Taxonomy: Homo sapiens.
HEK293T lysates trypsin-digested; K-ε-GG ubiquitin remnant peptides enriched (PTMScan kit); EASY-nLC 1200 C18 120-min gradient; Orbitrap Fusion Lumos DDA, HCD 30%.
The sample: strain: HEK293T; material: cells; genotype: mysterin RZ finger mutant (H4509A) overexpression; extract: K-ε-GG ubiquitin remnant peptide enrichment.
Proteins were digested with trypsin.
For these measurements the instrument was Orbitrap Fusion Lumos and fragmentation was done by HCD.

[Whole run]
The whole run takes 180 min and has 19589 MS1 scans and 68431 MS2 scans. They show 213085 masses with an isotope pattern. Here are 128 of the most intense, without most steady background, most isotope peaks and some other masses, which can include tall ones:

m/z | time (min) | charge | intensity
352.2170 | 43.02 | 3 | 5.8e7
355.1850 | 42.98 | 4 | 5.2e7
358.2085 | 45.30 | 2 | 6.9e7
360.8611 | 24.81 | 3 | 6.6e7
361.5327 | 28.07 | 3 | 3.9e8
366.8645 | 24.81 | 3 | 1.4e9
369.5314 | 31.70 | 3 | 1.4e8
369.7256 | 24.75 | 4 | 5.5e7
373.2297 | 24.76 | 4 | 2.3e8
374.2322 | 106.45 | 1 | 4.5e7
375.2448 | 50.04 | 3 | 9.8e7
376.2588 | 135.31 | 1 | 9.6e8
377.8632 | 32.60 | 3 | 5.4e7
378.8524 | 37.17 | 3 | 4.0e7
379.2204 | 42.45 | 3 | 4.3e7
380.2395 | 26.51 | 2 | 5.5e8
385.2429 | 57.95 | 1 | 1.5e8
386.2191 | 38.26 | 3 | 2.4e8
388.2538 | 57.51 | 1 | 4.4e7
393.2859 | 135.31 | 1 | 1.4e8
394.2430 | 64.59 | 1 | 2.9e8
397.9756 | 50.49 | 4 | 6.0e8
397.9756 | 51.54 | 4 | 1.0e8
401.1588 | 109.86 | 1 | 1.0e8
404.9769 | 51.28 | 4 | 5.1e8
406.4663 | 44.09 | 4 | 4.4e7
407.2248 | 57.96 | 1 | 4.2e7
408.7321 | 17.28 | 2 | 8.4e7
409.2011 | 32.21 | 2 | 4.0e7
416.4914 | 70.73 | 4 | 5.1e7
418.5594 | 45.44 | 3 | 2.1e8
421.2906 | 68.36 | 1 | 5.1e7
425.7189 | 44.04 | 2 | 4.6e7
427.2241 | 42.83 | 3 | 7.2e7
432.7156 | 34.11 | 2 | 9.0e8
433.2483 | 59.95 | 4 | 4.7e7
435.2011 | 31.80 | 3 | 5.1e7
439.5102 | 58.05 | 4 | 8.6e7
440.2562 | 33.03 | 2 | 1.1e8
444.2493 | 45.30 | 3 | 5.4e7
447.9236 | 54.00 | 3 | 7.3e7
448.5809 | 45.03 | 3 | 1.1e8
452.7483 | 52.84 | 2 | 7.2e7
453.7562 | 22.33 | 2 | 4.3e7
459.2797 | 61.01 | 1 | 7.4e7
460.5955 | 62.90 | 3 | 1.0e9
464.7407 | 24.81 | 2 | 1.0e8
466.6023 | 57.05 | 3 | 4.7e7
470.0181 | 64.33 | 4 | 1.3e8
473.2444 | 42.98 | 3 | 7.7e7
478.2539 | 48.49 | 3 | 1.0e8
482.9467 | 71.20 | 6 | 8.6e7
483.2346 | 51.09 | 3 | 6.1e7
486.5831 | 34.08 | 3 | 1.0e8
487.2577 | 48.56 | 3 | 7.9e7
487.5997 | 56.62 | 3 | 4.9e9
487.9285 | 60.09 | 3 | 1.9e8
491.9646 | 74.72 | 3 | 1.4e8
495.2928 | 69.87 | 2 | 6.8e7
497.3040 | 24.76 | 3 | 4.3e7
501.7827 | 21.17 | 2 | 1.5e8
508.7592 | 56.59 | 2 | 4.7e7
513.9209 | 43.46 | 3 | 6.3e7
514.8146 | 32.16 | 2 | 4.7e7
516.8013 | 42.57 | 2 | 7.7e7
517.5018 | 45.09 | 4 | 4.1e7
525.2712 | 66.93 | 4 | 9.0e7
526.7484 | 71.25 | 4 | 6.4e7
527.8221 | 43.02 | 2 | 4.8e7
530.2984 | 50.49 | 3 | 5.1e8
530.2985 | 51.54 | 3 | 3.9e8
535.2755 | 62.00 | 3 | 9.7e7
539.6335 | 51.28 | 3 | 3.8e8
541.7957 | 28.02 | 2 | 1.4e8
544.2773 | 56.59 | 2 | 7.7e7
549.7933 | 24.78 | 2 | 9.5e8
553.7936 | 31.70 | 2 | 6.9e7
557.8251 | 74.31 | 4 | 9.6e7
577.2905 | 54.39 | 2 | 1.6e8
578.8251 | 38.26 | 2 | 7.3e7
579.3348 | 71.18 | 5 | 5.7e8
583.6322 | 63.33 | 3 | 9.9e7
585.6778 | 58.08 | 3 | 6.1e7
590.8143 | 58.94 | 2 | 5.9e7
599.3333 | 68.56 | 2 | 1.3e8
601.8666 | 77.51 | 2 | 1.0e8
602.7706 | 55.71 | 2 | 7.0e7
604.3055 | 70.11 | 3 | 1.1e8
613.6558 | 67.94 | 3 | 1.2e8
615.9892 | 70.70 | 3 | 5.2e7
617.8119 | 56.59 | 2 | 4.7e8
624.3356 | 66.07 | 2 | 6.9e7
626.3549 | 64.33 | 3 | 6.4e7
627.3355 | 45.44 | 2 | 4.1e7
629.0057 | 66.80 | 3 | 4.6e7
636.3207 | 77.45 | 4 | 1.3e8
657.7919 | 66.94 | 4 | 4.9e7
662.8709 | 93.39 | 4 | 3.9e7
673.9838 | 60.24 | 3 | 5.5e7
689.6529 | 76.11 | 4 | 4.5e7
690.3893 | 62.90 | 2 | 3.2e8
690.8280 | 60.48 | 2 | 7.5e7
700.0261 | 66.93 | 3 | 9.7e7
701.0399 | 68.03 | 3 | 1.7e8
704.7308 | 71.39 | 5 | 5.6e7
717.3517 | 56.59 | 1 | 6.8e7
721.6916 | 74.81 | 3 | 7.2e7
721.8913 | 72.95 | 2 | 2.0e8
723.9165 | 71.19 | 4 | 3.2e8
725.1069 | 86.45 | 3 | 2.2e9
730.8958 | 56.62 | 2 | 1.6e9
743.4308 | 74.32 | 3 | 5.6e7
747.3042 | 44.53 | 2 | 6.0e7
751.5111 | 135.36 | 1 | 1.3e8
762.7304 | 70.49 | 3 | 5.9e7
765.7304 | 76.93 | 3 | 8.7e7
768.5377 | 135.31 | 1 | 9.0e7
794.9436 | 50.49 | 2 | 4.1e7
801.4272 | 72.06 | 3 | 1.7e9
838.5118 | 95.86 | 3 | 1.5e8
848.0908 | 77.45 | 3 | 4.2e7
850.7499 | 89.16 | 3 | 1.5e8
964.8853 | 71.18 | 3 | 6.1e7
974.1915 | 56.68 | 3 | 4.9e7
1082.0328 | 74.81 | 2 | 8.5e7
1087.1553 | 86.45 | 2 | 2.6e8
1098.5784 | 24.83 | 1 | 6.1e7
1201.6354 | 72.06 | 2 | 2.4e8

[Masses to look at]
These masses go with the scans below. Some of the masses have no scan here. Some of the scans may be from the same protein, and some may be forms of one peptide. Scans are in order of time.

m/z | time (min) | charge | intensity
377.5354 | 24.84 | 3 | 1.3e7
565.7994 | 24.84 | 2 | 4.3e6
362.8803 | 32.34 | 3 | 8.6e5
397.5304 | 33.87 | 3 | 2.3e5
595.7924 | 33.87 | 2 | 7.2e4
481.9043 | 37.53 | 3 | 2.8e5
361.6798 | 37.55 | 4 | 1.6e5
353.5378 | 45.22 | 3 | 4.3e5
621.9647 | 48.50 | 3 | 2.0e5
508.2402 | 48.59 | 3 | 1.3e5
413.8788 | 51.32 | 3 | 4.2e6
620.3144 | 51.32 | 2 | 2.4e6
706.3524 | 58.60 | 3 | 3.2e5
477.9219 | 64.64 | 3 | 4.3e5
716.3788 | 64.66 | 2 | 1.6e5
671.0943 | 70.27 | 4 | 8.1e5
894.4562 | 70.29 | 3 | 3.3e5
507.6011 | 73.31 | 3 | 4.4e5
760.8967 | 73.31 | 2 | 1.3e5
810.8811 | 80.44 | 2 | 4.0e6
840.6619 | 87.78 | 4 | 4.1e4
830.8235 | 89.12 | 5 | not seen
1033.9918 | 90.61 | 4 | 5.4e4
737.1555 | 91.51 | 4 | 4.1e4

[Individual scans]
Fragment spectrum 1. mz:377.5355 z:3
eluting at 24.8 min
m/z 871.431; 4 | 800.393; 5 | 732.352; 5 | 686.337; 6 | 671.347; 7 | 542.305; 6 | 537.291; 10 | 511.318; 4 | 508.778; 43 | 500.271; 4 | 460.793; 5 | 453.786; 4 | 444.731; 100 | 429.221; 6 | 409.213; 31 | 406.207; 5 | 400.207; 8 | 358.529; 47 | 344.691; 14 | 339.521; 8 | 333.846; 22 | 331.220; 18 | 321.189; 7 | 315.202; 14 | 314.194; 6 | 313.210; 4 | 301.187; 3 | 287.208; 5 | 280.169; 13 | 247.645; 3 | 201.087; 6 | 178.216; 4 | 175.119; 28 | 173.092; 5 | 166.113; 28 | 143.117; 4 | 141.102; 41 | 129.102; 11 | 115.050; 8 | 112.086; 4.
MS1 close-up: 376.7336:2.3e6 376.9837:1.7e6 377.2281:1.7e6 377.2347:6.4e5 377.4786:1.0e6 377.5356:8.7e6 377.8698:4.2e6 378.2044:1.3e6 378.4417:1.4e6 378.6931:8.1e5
Proposed peptides:
1) K(+114.04)AEELDRR, 0.99
Peaks accounted for:
m/z 871.431; 4 y7-NH3 | 800.393; 5 unknown | 732.352; 5 unknown | 686.337; 6 unknown | 671.347; 7 y5-NH3 | 542.305; 6 y4-NH3 | 537.291; 10 unknown | 511.318; 4 unknown | 508.778; 43 unknown | 500.271; 4 unknown | 460.793; 5 unknown | 453.786; 4 unknown | 444.731; 100 y7(2+) | 429.221; 6 y3-NH3 | 409.213; 31 y6(2+) | 406.207; 5 unknown | 400.207; 8 y6-H2O(2+) | 358.529; 47 unknown | 344.691; 14 y5(2+) | 339.521; 8 unknown | 333.846; 22 unknown | 331.220; 18 y2 | 321.189; 7 unknown | 315.202; 14 unknown | 314.194; 6 y2-NH3 | 313.210; 4 y2-H2O | 301.187; 3 unknown | 287.208; 5 unknown | 280.169; 13 y4(2+) | 247.645; 3 unknown | 201.087; 6 int AE | 178.216; 4 unknown | 175.119; 28 y1 | 173.092; 5 int AE-CO | 166.113; 28 y2(2+) | 143.117; 4 unknown | 141.102; 41 unknown | 129.102; 11 unknown | 115.050; 8 unknown | 112.086; 4 R-NH3 immonium.

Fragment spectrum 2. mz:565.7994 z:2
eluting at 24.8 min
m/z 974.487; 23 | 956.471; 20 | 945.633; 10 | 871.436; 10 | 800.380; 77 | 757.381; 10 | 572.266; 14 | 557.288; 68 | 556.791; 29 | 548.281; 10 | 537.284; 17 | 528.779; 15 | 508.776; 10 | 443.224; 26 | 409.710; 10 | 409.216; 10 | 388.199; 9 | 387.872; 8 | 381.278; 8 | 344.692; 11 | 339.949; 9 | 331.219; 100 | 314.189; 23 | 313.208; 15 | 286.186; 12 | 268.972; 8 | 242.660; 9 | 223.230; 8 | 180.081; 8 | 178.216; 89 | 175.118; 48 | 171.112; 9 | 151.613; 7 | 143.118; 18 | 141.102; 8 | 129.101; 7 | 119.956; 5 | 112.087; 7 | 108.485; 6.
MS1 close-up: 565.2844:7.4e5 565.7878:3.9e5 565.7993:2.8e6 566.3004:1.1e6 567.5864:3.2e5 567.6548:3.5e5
The same neutral mass as scan 1, in a different charge state and at about the same time. Recurring here: that scan's y1, y2, y5(2+) and y6(2+).
Proposed peptides:
1) K(+114.04)AEELDRR, 0.95
Peaks accounted for:
m/z 974.487; 23 unknown | 956.471; 20 b7 | 945.633; 10 unknown | 871.436; 10 y7-NH3 | 800.380; 77 b6 | 757.381; 10 unknown | 572.266; 14 b4 | 557.288; 68 p-NH3(2+) | 556.791; 29 p-H2O(2+) | 548.281; 10 unknown | 537.284; 17 unknown | 528.779; 15 unknown | 508.776; 10 unknown | 443.224; 26 b3 | 409.710; 10 unknown | 409.216; 10 y6(2+) | 388.199; 9 unknown | 387.872; 8 unknown | 381.278; 8 unknown | 344.692; 11 y5(2+) | 339.949; 9 unknown | 331.219; 100 y2 | 314.189; 23 y2-NH3 | 313.208; 15 y2-H2O | 286.186; 12 a2 | 268.972; 8 unknown | 242.660; 9 unknown | 223.230; 8 unknown | 180.081; 8 unknown | 178.216; 89 unknown | 175.118; 48 y1 | 171.112; 9 unknown | 151.613; 7 unknown | 143.118; 18 unknown | 141.102; 8 unknown | 129.101; 7 unknown | 119.956; 5 unknown | 112.087; 7 R-NH3 immonium | 108.485; 6 unknown.

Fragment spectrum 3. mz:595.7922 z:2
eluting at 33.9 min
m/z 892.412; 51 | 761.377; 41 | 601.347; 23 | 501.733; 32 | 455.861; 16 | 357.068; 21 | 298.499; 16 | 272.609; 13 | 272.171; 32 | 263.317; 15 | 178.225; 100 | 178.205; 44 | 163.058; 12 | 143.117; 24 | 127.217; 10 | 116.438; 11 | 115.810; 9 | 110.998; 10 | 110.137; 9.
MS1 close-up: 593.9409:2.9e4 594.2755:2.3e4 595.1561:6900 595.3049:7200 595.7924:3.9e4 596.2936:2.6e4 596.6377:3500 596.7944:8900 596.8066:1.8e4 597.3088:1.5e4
Proposed peptides:
1) AVQMC(+57.02)SK(+114.04)PR, 0.99
Peaks accounted for:
m/z 892.412; 51 y6 | 761.377; 41 y5 | 601.347; 23 y4 | 501.733; 32 y7-H2O(2+) | 455.861; 16 unknown | 357.068; 21 unknown | 298.499; 16 unknown | 272.609; 13 unknown | 272.171; 32 y2 | 263.317; 15 unknown | 178.225; 100 unknown | 178.205; 44 unknown | 163.058; 12 unknown | 143.117; 24 a2 | 127.217; 10 unknown | 116.438; 11 unknown | 115.810; 9 unknown | 110.998; 10 unknown | 110.137; 9 unknown.

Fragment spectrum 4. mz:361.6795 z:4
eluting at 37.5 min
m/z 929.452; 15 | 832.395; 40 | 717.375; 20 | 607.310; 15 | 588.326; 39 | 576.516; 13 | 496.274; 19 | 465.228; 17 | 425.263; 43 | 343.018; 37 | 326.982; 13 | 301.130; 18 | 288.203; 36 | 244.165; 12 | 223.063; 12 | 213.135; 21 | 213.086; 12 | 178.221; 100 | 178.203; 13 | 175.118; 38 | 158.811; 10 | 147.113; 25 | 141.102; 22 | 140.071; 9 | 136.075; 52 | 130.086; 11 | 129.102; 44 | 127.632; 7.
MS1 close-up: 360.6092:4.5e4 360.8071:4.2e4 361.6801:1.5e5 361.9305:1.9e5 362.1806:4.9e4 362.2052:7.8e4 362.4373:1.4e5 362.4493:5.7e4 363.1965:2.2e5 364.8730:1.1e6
Proposed peptides:
1) QK(+114.04)GSPDEYHLR, 0.99
Peaks accounted for:
m/z 929.452; 15 y7 | 832.395; 40 y6 | 717.375; 20 y5 | 607.310; 15 unknown | 588.326; 39 y4 | 576.516; 13 unknown | 496.274; 19 unknown | 465.228; 17 y7(2+) | 425.263; 43 y3 | 343.018; 37 unknown | 326.982; 13 unknown | 301.130; 18 int YH | 288.203; 36 y2 | 244.165; 12 unknown | 223.063; 12 unknown | 213.135; 21 y3(2+) | 213.086; 12 int PD | 178.221; 100 unknown | 178.203; 13 unknown | 175.118; 38 y1 | 158.811; 10 unknown | 147.113; 25 unknown | 141.102; 22 unknown | 140.071; 9 unknown | 136.075; 52 Y immonium | 130.086; 11 unknown | 129.102; 44 unknown | 127.632; 7 unknown.

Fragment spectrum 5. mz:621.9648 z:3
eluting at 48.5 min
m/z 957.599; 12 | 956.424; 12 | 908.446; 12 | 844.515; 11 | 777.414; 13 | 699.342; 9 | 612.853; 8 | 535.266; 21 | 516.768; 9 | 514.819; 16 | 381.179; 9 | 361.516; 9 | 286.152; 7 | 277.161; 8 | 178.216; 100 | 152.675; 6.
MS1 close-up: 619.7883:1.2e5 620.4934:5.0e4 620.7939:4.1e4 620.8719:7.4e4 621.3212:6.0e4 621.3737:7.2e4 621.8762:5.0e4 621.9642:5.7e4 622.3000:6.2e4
Proposed peptides:
1) GQREEVEQMK(+114.04)SC(+57.02)LR, 0.90
Peaks accounted for:
m/z 957.599; 12 unknown | 956.424; 12 unknown | 908.446; 12 y6 | 844.515; 11 unknown | 777.414; 13 unknown | 699.342; 9 b6 | 612.853; 8 unknown | 535.266; 21 y4 | 516.768; 9 unknown | 514.819; 16 unknown | 381.179; 9 unknown | 361.516; 9 unknown | 286.152; 7 unknown | 277.161; 8 unknown | 178.216; 100 unknown | 152.675; 6 unknown.

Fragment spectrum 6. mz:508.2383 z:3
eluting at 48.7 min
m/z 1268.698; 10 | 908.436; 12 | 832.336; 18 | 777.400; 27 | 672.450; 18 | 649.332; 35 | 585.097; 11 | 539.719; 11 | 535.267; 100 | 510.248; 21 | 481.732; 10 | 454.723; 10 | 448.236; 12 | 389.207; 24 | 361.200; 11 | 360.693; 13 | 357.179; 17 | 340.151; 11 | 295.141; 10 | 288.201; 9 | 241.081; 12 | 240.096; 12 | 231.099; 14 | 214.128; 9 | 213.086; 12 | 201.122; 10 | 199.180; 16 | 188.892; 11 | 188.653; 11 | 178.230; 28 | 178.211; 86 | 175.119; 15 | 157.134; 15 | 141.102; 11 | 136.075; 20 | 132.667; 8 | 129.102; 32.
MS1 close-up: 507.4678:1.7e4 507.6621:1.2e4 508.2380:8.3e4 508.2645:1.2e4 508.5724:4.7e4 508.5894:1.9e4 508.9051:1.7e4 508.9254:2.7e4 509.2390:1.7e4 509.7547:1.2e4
Proposed peptides:
1) EEVEQMK(+114.04)SC(+57.02)LR, 0.99
Peaks accounted for:
m/z 1268.698; 10 unknown | 908.436; 12 y6 | 832.336; 18 unknown | 777.400; 27 y5 | 672.450; 18 unknown | 649.332; 35 unknown | 585.097; 11 unknown | 539.719; 11 unknown | 535.267; 100 y4 | 510.248; 21 y7-NH3(2+) | 481.732; 10 unknown | 454.723; 10 y6(2+) | 448.236; 12 y3 | 389.207; 24 y5(2+) | 361.200; 11 unknown | 360.693; 13 unknown | 357.179; 17 int VEQ | 340.151; 11 b3-H2O | 295.141; 10 unknown | 288.201; 9 y2 | 241.081; 12 b2-H2O | 240.096; 12 unknown | 231.099; 14 a2 | 214.128; 9 unknown | 213.086; 12 unknown | 201.122; 10 unknown | 199.180; 16 unknown | 188.892; 11 unknown | 188.653; 11 unknown | 178.230; 28 unknown | 178.211; 86 unknown | 175.119; 15 y1 | 157.134; 15 unknown | 141.102; 11 unknown | 136.075; 20 unknown | 132.667; 8 unknown | 129.102; 32 unknown.

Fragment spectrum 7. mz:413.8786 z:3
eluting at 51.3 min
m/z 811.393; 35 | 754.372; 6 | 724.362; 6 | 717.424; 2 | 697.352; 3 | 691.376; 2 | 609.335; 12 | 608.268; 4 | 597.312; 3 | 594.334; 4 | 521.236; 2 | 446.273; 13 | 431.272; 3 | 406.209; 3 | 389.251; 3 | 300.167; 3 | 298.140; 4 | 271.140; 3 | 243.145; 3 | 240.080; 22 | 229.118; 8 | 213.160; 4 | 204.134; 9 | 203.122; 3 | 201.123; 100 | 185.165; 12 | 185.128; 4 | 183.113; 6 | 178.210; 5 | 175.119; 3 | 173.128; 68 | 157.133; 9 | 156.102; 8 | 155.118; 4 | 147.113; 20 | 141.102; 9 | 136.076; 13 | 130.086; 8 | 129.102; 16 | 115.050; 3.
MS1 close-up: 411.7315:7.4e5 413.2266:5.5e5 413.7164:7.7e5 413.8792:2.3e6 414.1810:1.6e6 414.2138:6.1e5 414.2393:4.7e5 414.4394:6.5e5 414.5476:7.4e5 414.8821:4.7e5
Proposed peptides:
1) DISLSDYK(+114.04)GK, 0.99
Peaks accounted for:
m/z 811.393; 35 y6 | 754.372; 6 unknown | 724.362; 6 y5 | 717.424; 2 unknown | 697.352; 3 unknown | 691.376; 2 unknown | 609.335; 12 y4 | 608.268; 4 int SDYK(+114.04) | 597.312; 3 unknown | 594.334; 4 unknown | 521.236; 2 int DYK(+114.04) | 446.273; 13 y3 | 431.272; 3 unknown | 406.209; 3 int YK(+114.04) | 389.251; 3 unknown | 300.167; 3 int K(+114.04)G | 298.140; 4 b3-H2O | 271.140; 3 unknown | 243.145; 3 unknown | 240.080; 22 unknown | 229.118; 8 b2 | 213.160; 4 unknown | 204.134; 9 y2 | 203.122; 3 unknown | 201.123; 100 a2 | 185.165; 12 unknown | 185.128; 4 unknown | 183.113; 6 unknown | 178.210; 5 unknown | 175.119; 3 unknown | 173.128; 68 unknown | 157.133; 9 unknown | 156.102; 8 unknown | 155.118; 4 unknown | 147.113; 20 y1 | 141.102; 9 unknown | 136.076; 13 Y immonium | 130.086; 8 y1-NH3 | 129.102; 16 y1-H2O | 115.050; 3 unknown.

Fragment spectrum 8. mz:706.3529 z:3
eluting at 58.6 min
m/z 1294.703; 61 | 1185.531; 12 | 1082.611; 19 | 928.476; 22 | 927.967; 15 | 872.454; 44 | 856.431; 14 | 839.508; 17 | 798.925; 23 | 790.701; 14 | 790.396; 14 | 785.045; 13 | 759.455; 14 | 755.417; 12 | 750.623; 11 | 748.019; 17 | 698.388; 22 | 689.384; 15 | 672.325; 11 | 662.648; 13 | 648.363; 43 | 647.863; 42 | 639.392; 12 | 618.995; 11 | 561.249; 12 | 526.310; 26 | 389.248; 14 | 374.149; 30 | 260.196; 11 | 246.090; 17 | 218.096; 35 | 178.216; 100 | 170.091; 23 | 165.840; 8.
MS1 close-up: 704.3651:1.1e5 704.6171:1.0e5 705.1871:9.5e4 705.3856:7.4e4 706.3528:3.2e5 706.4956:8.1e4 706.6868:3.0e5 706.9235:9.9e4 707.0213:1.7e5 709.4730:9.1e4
Proposed peptides:
1) NMQFSNTPDSGVSLLHK(+114.04)K, 0.95
Peaks accounted for:
m/z 1294.703; 61 y11 | 1185.531; 12 unknown | 1082.611; 19 y9 | 928.476; 22 y16-NH3(2+) 13C | 927.967; 15 y16-NH3(2+) | 872.454; 44 y15(2+) | 856.431; 14 unknown | 839.508; 17 y6 | 798.925; 23 y14(2+) | 790.701; 14 unknown | 790.396; 14 y14-NH3(2+) | 785.045; 13 unknown | 759.455; 14 unknown | 755.417; 12 y13(2+) | 750.623; 11 unknown | 748.019; 17 unknown | 698.388; 22 y12(2+) | 689.384; 15 y12-H2O(2+) | 672.325; 11 unknown | 662.648; 13 unknown | 648.363; 43 y11(2+) 13C | 647.863; 42 y11(2+) | 639.392; 12 y4 | 618.995; 11 unknown | 561.249; 12 unknown | 526.310; 26 y3 | 389.248; 14 y2 | 374.149; 30 b3 | 260.196; 11 unknown | 246.090; 17 b2 | 218.096; 35 a2 | 178.216; 100 unknown | 170.091; 23 unknown | 165.840; 8 unknown.

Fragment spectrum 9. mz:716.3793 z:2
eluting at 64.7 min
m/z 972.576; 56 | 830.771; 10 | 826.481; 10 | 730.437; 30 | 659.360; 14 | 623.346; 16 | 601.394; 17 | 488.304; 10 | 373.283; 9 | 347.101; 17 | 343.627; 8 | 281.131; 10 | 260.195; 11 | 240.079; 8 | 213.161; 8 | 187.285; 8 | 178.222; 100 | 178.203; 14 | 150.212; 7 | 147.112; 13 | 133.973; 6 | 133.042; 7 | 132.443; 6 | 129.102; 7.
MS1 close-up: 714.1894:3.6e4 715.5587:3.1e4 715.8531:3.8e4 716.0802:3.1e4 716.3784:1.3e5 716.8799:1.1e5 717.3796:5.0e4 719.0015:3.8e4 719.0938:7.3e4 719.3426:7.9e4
Proposed peptides:
1) ADC(+57.02)IK(+114.04)EIDLLK, 0.99
Peaks accounted for:
m/z 972.576; 56 y7 | 830.771; 10 unknown | 826.481; 10 unknown | 730.437; 30 y6 | 659.360; 14 unknown | 623.346; 16 y9(2+) | 601.394; 17 y5 | 488.304; 10 y4 | 373.283; 9 y3 | 347.101; 17 b3 | 343.627; 8 unknown | 281.131; 10 unknown | 260.195; 11 y2 | 240.079; 8 unknown | 213.161; 8 unknown | 187.285; 8 unknown | 178.222; 100 unknown | 178.203; 14 unknown | 150.212; 7 unknown | 147.112; 13 y1 | 133.973; 6 unknown | 133.042; 7 C(cam) immonium | 132.443; 6 unknown | 129.102; 7 y1-H2O.

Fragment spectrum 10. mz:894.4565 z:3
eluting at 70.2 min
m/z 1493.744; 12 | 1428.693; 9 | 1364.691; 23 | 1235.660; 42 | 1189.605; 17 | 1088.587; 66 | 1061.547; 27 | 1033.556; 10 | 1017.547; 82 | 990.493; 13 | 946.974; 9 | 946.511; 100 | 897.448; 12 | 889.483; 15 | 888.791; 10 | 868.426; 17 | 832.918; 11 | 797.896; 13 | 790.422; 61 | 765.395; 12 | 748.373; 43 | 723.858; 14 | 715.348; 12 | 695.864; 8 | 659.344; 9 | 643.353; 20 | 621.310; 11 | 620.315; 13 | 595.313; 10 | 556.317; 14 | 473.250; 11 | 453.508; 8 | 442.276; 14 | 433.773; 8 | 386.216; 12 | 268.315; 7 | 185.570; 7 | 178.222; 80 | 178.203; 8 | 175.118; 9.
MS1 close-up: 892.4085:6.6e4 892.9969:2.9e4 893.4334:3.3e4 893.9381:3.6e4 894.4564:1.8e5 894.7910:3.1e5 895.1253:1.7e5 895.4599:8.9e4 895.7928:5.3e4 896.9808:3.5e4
Proposed peptides:
1) RTGASFQK(+114.04)AQQEFAAGVFSNPAVR, 0.99
Peaks accounted for:
m/z 1493.744; 12 unknown | 1428.693; 9 b12-H2O | 1364.691; 23 y13 | 1235.660; 42 y12 | 1189.605; 17 b10 | 1088.587; 66 y11 | 1061.547; 27 b9 | 1033.556; 10 a9 | 1017.547; 82 y10 | 990.493; 13 unknown | 946.974; 9 unknown | 946.511; 100 y9 | 897.448; 12 unknown | 889.483; 15 y8 | 888.791; 10 p-NH3(3+) | 868.426; 17 b15(2+) | 832.918; 11 b14(2+) | 797.896; 13 unknown | 790.422; 61 y7 | 765.395; 12 unknown | 748.373; 43 b7 | 723.858; 14 b12(2+) | 715.348; 12 b12-NH3(2+) | 695.864; 8 unknown | 659.344; 9 b11(2+) | 643.353; 20 y6 | 621.310; 11 unknown | 620.315; 13 b6 | 595.313; 10 b10(2+) | 556.317; 14 y5 | 473.250; 11 b5 | 453.508; 8 unknown | 442.276; 14 y4 | 433.773; 8 unknown | 386.216; 12 b4 | 268.315; 7 unknown | 185.570; 7 unknown | 178.222; 80 unknown | 178.203; 8 unknown | 175.118; 9 y1.

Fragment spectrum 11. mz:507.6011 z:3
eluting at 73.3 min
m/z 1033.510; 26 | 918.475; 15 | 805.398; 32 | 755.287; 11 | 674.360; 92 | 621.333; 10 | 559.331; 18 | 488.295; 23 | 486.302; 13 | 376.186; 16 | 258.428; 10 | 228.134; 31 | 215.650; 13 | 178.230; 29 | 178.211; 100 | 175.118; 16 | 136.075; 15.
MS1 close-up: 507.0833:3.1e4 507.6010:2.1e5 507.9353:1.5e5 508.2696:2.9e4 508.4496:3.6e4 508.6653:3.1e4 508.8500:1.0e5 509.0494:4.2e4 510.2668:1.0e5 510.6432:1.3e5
Proposed peptides:
1) VQIFDLMDAK(+114.04)AR, 0.99
Peaks accounted for:
m/z 1033.510; 26 b9 | 918.475; 15 y7 | 805.398; 32 y6 | 755.287; 11 unknown | 674.360; 92 y5 | 621.333; 10 unknown | 559.331; 18 y4 | 488.295; 23 b4 | 486.302; 13 unknown | 376.186; 16 int IFD | 258.428; 10 unknown | 228.134; 31 b2 | 215.650; 13 unknown | 178.230; 29 unknown | 178.211; 100 unknown | 175.118; 16 y1 | 136.075; 15 unknown.

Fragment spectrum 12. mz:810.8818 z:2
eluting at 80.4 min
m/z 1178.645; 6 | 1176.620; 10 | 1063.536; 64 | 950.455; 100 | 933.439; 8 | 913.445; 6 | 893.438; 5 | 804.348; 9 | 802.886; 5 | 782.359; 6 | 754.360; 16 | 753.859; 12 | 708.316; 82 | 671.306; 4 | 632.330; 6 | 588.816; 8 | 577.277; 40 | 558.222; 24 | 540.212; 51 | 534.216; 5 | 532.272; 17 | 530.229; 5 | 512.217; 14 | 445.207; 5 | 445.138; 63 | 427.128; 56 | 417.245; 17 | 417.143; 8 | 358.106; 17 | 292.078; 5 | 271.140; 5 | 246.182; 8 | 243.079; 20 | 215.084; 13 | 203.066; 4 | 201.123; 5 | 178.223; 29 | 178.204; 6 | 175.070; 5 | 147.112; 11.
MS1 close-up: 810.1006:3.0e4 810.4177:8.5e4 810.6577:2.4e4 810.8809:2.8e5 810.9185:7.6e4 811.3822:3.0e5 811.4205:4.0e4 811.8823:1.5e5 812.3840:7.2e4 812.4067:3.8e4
Proposed peptides: no confident match

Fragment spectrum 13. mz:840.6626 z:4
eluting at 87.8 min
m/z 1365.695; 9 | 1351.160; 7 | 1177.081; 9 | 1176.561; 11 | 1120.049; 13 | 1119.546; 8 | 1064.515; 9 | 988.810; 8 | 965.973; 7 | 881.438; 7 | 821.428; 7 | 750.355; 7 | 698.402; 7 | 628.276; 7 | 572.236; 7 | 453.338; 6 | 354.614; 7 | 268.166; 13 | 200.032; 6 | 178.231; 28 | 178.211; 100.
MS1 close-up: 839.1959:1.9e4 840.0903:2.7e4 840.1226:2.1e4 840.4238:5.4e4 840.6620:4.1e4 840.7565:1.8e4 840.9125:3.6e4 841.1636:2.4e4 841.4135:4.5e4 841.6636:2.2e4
Proposed peptides: unknown

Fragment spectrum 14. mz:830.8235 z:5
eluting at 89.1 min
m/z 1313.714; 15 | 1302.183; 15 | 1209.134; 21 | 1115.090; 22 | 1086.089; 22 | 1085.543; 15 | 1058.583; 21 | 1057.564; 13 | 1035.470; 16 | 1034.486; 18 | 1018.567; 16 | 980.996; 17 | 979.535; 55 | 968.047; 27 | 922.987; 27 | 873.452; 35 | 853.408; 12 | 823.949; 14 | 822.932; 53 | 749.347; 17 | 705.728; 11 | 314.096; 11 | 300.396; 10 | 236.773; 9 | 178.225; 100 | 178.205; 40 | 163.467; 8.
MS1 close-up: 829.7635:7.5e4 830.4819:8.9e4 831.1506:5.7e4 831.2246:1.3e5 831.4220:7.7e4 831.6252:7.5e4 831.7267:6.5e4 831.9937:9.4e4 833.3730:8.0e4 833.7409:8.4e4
Proposed peptides:
1) ILGQEGDASYLASEISTWDGVIVTPSEK(+114.04)AYEKPPEKK, 0.45
2) ILGQEGDASYLASEISTWDGVIVTPSEKAYEKPPEKK(+114.04), 0.20
3) ILGQEGDASYLASEISTWDGVIVTPSEKAYEKPPEK(+114.04)K, 0.15
4) ILGQEGDASYLASEISTWDGVIVTPSEKAYEK(+114.04)PPEKK, 0.10
Fragments explained for the leading candidate:
m/z 1313.714; 15 y10-H2O | 1302.183; 15 y22(2+) | 1209.134; 21 unknown | 1115.090; 22 y19(2+) | 1086.089; 22 unknown | 1085.543; 15 unknown | 1058.583; 21 unknown | 1057.564; 13 y18(2+) | 1035.470; 16 unknown | 1034.486; 18 b10 | 1018.567; 16 y8 | 980.996; 17 unknown | 979.535; 55 y16(2+) | 968.047; 27 unknown | 922.987; 27 y15(2+) | 873.452; 35 y14(2+) | 853.408; 12 b9-H2O | 823.949; 14 unknown | 822.932; 53 y13(2+) | 749.347; 17 unknown | 705.728; 11 unknown | 314.096; 11 unknown | 300.396; 10 unknown | 236.773; 9 unknown | 178.225; 100 unknown | 178.205; 40 unknown | 163.467; 8 unknown.

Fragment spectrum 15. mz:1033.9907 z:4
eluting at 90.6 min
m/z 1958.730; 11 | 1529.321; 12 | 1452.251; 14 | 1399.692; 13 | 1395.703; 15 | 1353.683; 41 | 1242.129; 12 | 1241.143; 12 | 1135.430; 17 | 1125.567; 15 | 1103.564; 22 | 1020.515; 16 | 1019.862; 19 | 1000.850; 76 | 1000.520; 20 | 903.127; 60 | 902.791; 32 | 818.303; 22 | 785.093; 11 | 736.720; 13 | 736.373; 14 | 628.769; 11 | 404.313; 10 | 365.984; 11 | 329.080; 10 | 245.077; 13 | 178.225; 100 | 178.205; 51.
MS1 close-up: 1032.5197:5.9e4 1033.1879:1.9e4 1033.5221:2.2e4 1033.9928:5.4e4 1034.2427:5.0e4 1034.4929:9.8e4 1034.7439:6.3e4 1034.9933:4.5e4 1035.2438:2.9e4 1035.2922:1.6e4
Proposed peptides:
1) (+42.01)-MDEQSQGMQGPPVPQFQPQK(+114.04)ALRPDMGYNTLANFR, 0.60
2) something unlisted, 0.40
Peaks accounted for:
m/z 1958.730; 11 unknown | 1529.321; 12 unknown | 1452.251; 14 unknown | 1399.692; 13 unknown | 1395.703; 15 unknown | 1353.683; 41 y22(2+) | 1242.129; 12 unknown | 1241.143; 12 y20(2+) | 1135.430; 17 unknown | 1125.567; 15 unknown | 1103.564; 22 y18(2+) | 1020.515; 16 unknown | 1019.862; 19 unknown | 1000.850; 76 unknown | 1000.520; 20 y25(3+) | 903.127; 60 y22(3+) 13C | 902.791; 32 y22(3+) | 818.303; 22 b7 | 785.093; 11 unknown | 736.720; 13 unknown | 736.373; 14 unknown | 628.769; 11 unknown | 404.313; 10 unknown | 365.984; 11 unknown | 329.080; 10 unknown | 245.077; 13 unknown | 178.225; 100 unknown | 178.205; 51 unknown.

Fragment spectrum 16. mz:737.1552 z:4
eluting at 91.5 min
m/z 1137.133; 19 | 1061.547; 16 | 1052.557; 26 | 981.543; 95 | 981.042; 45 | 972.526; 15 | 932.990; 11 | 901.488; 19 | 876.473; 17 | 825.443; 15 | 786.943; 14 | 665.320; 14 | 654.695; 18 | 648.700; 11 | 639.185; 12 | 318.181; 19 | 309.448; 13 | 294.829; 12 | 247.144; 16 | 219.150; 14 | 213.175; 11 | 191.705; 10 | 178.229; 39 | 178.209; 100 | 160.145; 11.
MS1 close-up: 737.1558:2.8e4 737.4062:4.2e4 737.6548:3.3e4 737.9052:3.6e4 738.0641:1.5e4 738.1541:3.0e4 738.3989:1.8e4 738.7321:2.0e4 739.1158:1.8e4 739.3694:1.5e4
Proposed peptides:
1) VFAIQDPTLPLTSYK(+114.04)QELEELKIR, 0.40
2) VFAIQDPTLPLTSYKQELEELK(+114.04)IR, 0.20
3) something unlisted, 0.40
Fragments explained for the leading candidate:
m/z 1137.133; 19 unknown | 1061.547; 16 unknown | 1052.557; 26 unknown | 981.543; 95 y15(2+) 13C | 981.042; 45 y15(2+) | 972.526; 15 y15-NH3(2+) | 932.990; 11 unknown | 901.488; 19 unknown | 876.473; 17 unknown | 825.443; 15 y12(2+) | 786.943; 14 unknown | 665.320; 14 unknown | 654.695; 18 unknown | 648.700; 11 unknown | 639.185; 12 unknown | 318.181; 19 b3 | 309.448; 13 unknown | 294.829; 12 unknown | 247.144; 16 b2 | 219.150; 14 a2 | 213.175; 11 unknown | 191.705; 10 unknown | 178.229; 39 unknown | 178.209; 100 unknown | 160.145; 11 unknown.

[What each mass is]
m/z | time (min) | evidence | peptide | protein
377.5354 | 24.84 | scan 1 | K(+114.04)AEELDRR | SCAMP3
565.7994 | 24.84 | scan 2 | K(+114.04)AEELDRR | SCAMP3
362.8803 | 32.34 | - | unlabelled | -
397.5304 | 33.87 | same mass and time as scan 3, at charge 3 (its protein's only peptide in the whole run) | AVQMC(+57.02)SK(+114.04)PR | BPTF (rests on one peptide)
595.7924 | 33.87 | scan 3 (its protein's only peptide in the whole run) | AVQMC(+57.02)SK(+114.04)PR | BPTF (rests on one peptide)
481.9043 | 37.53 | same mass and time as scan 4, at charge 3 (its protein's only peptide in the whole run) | QK(+114.04)GSPDEYHLR | RNF168 (rests on one peptide)
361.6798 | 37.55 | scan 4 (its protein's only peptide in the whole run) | QK(+114.04)GSPDEYHLR | RNF168 (rests on one peptide)
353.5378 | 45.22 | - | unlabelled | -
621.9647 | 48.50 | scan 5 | GQREEVEQMK(+114.04)SC(+57.02)LR | HSPBP1
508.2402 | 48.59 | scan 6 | EEVEQMK(+114.04)SC(+57.02)LR | HSPBP1
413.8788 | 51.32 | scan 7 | DISLSDYK(+114.04)GK | PRDX1
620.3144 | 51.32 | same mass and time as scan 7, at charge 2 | DISLSDYK(+114.04)GK | PRDX1
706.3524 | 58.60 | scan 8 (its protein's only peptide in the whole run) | NMQFSNTPDSGVSLLHK(+114.04)K | ITSN2 (rests on one peptide)
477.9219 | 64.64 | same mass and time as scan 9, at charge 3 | ADC(+57.02)IK(+114.04)EIDLLK | NEK7
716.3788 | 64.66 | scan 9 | ADC(+57.02)IK(+114.04)EIDLLK | NEK7
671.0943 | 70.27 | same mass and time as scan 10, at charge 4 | RTGASFQK(+114.04)AQQEFAAGVFSNPAVR | SCAMP3
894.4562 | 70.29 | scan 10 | RTGASFQK(+114.04)AQQEFAAGVFSNPAVR | SCAMP3
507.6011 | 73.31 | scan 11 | VQIFDLMDAK(+114.04)AR | NEK7
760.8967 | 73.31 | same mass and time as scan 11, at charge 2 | VQIFDLMDAK(+114.04)AR | NEK7
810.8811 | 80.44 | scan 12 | unlabelled | -
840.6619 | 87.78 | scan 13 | unlabelled | -
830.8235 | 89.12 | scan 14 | ILGQEGDASYLASEISTWDGVIVTPSEK(+114.04)AYEKPPEKK (site uncertain) | ILF2
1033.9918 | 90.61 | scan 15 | (+42.01)-MDEQSQGMQGPPVPQFQPQK(+114.04)ALRPDMGYNTLANFR (uncertain) | NEK7, if the peptide is right
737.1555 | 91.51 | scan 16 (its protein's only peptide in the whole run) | VFAIQDPTLPLTSYK(+114.04)QELEELKIR (only a guess) | PIK3R4, if the peptide is right (rests on one peptide)

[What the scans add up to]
- Scans 1, 2 and 10: 2 peptides of Secretory carrier-associated membrane protein 3 (SCAMP3, O14828). These scans cover residues 109-116 and 306-329 of its 347 residues.
- Scans 5 and 6: 2 peptides of Hsp70-binding protein 1 (HSPBP1, Q9NZL4). These scans cover residues 85-98 of its 359 residues.
- Scans 9 and 11: 2 peptides of Serine/threonine-protein kinase Nek7 (NEK7, Q8TDX7). These scans cover residues 65-87 of its 302 residues. Scan 15 may belong here too.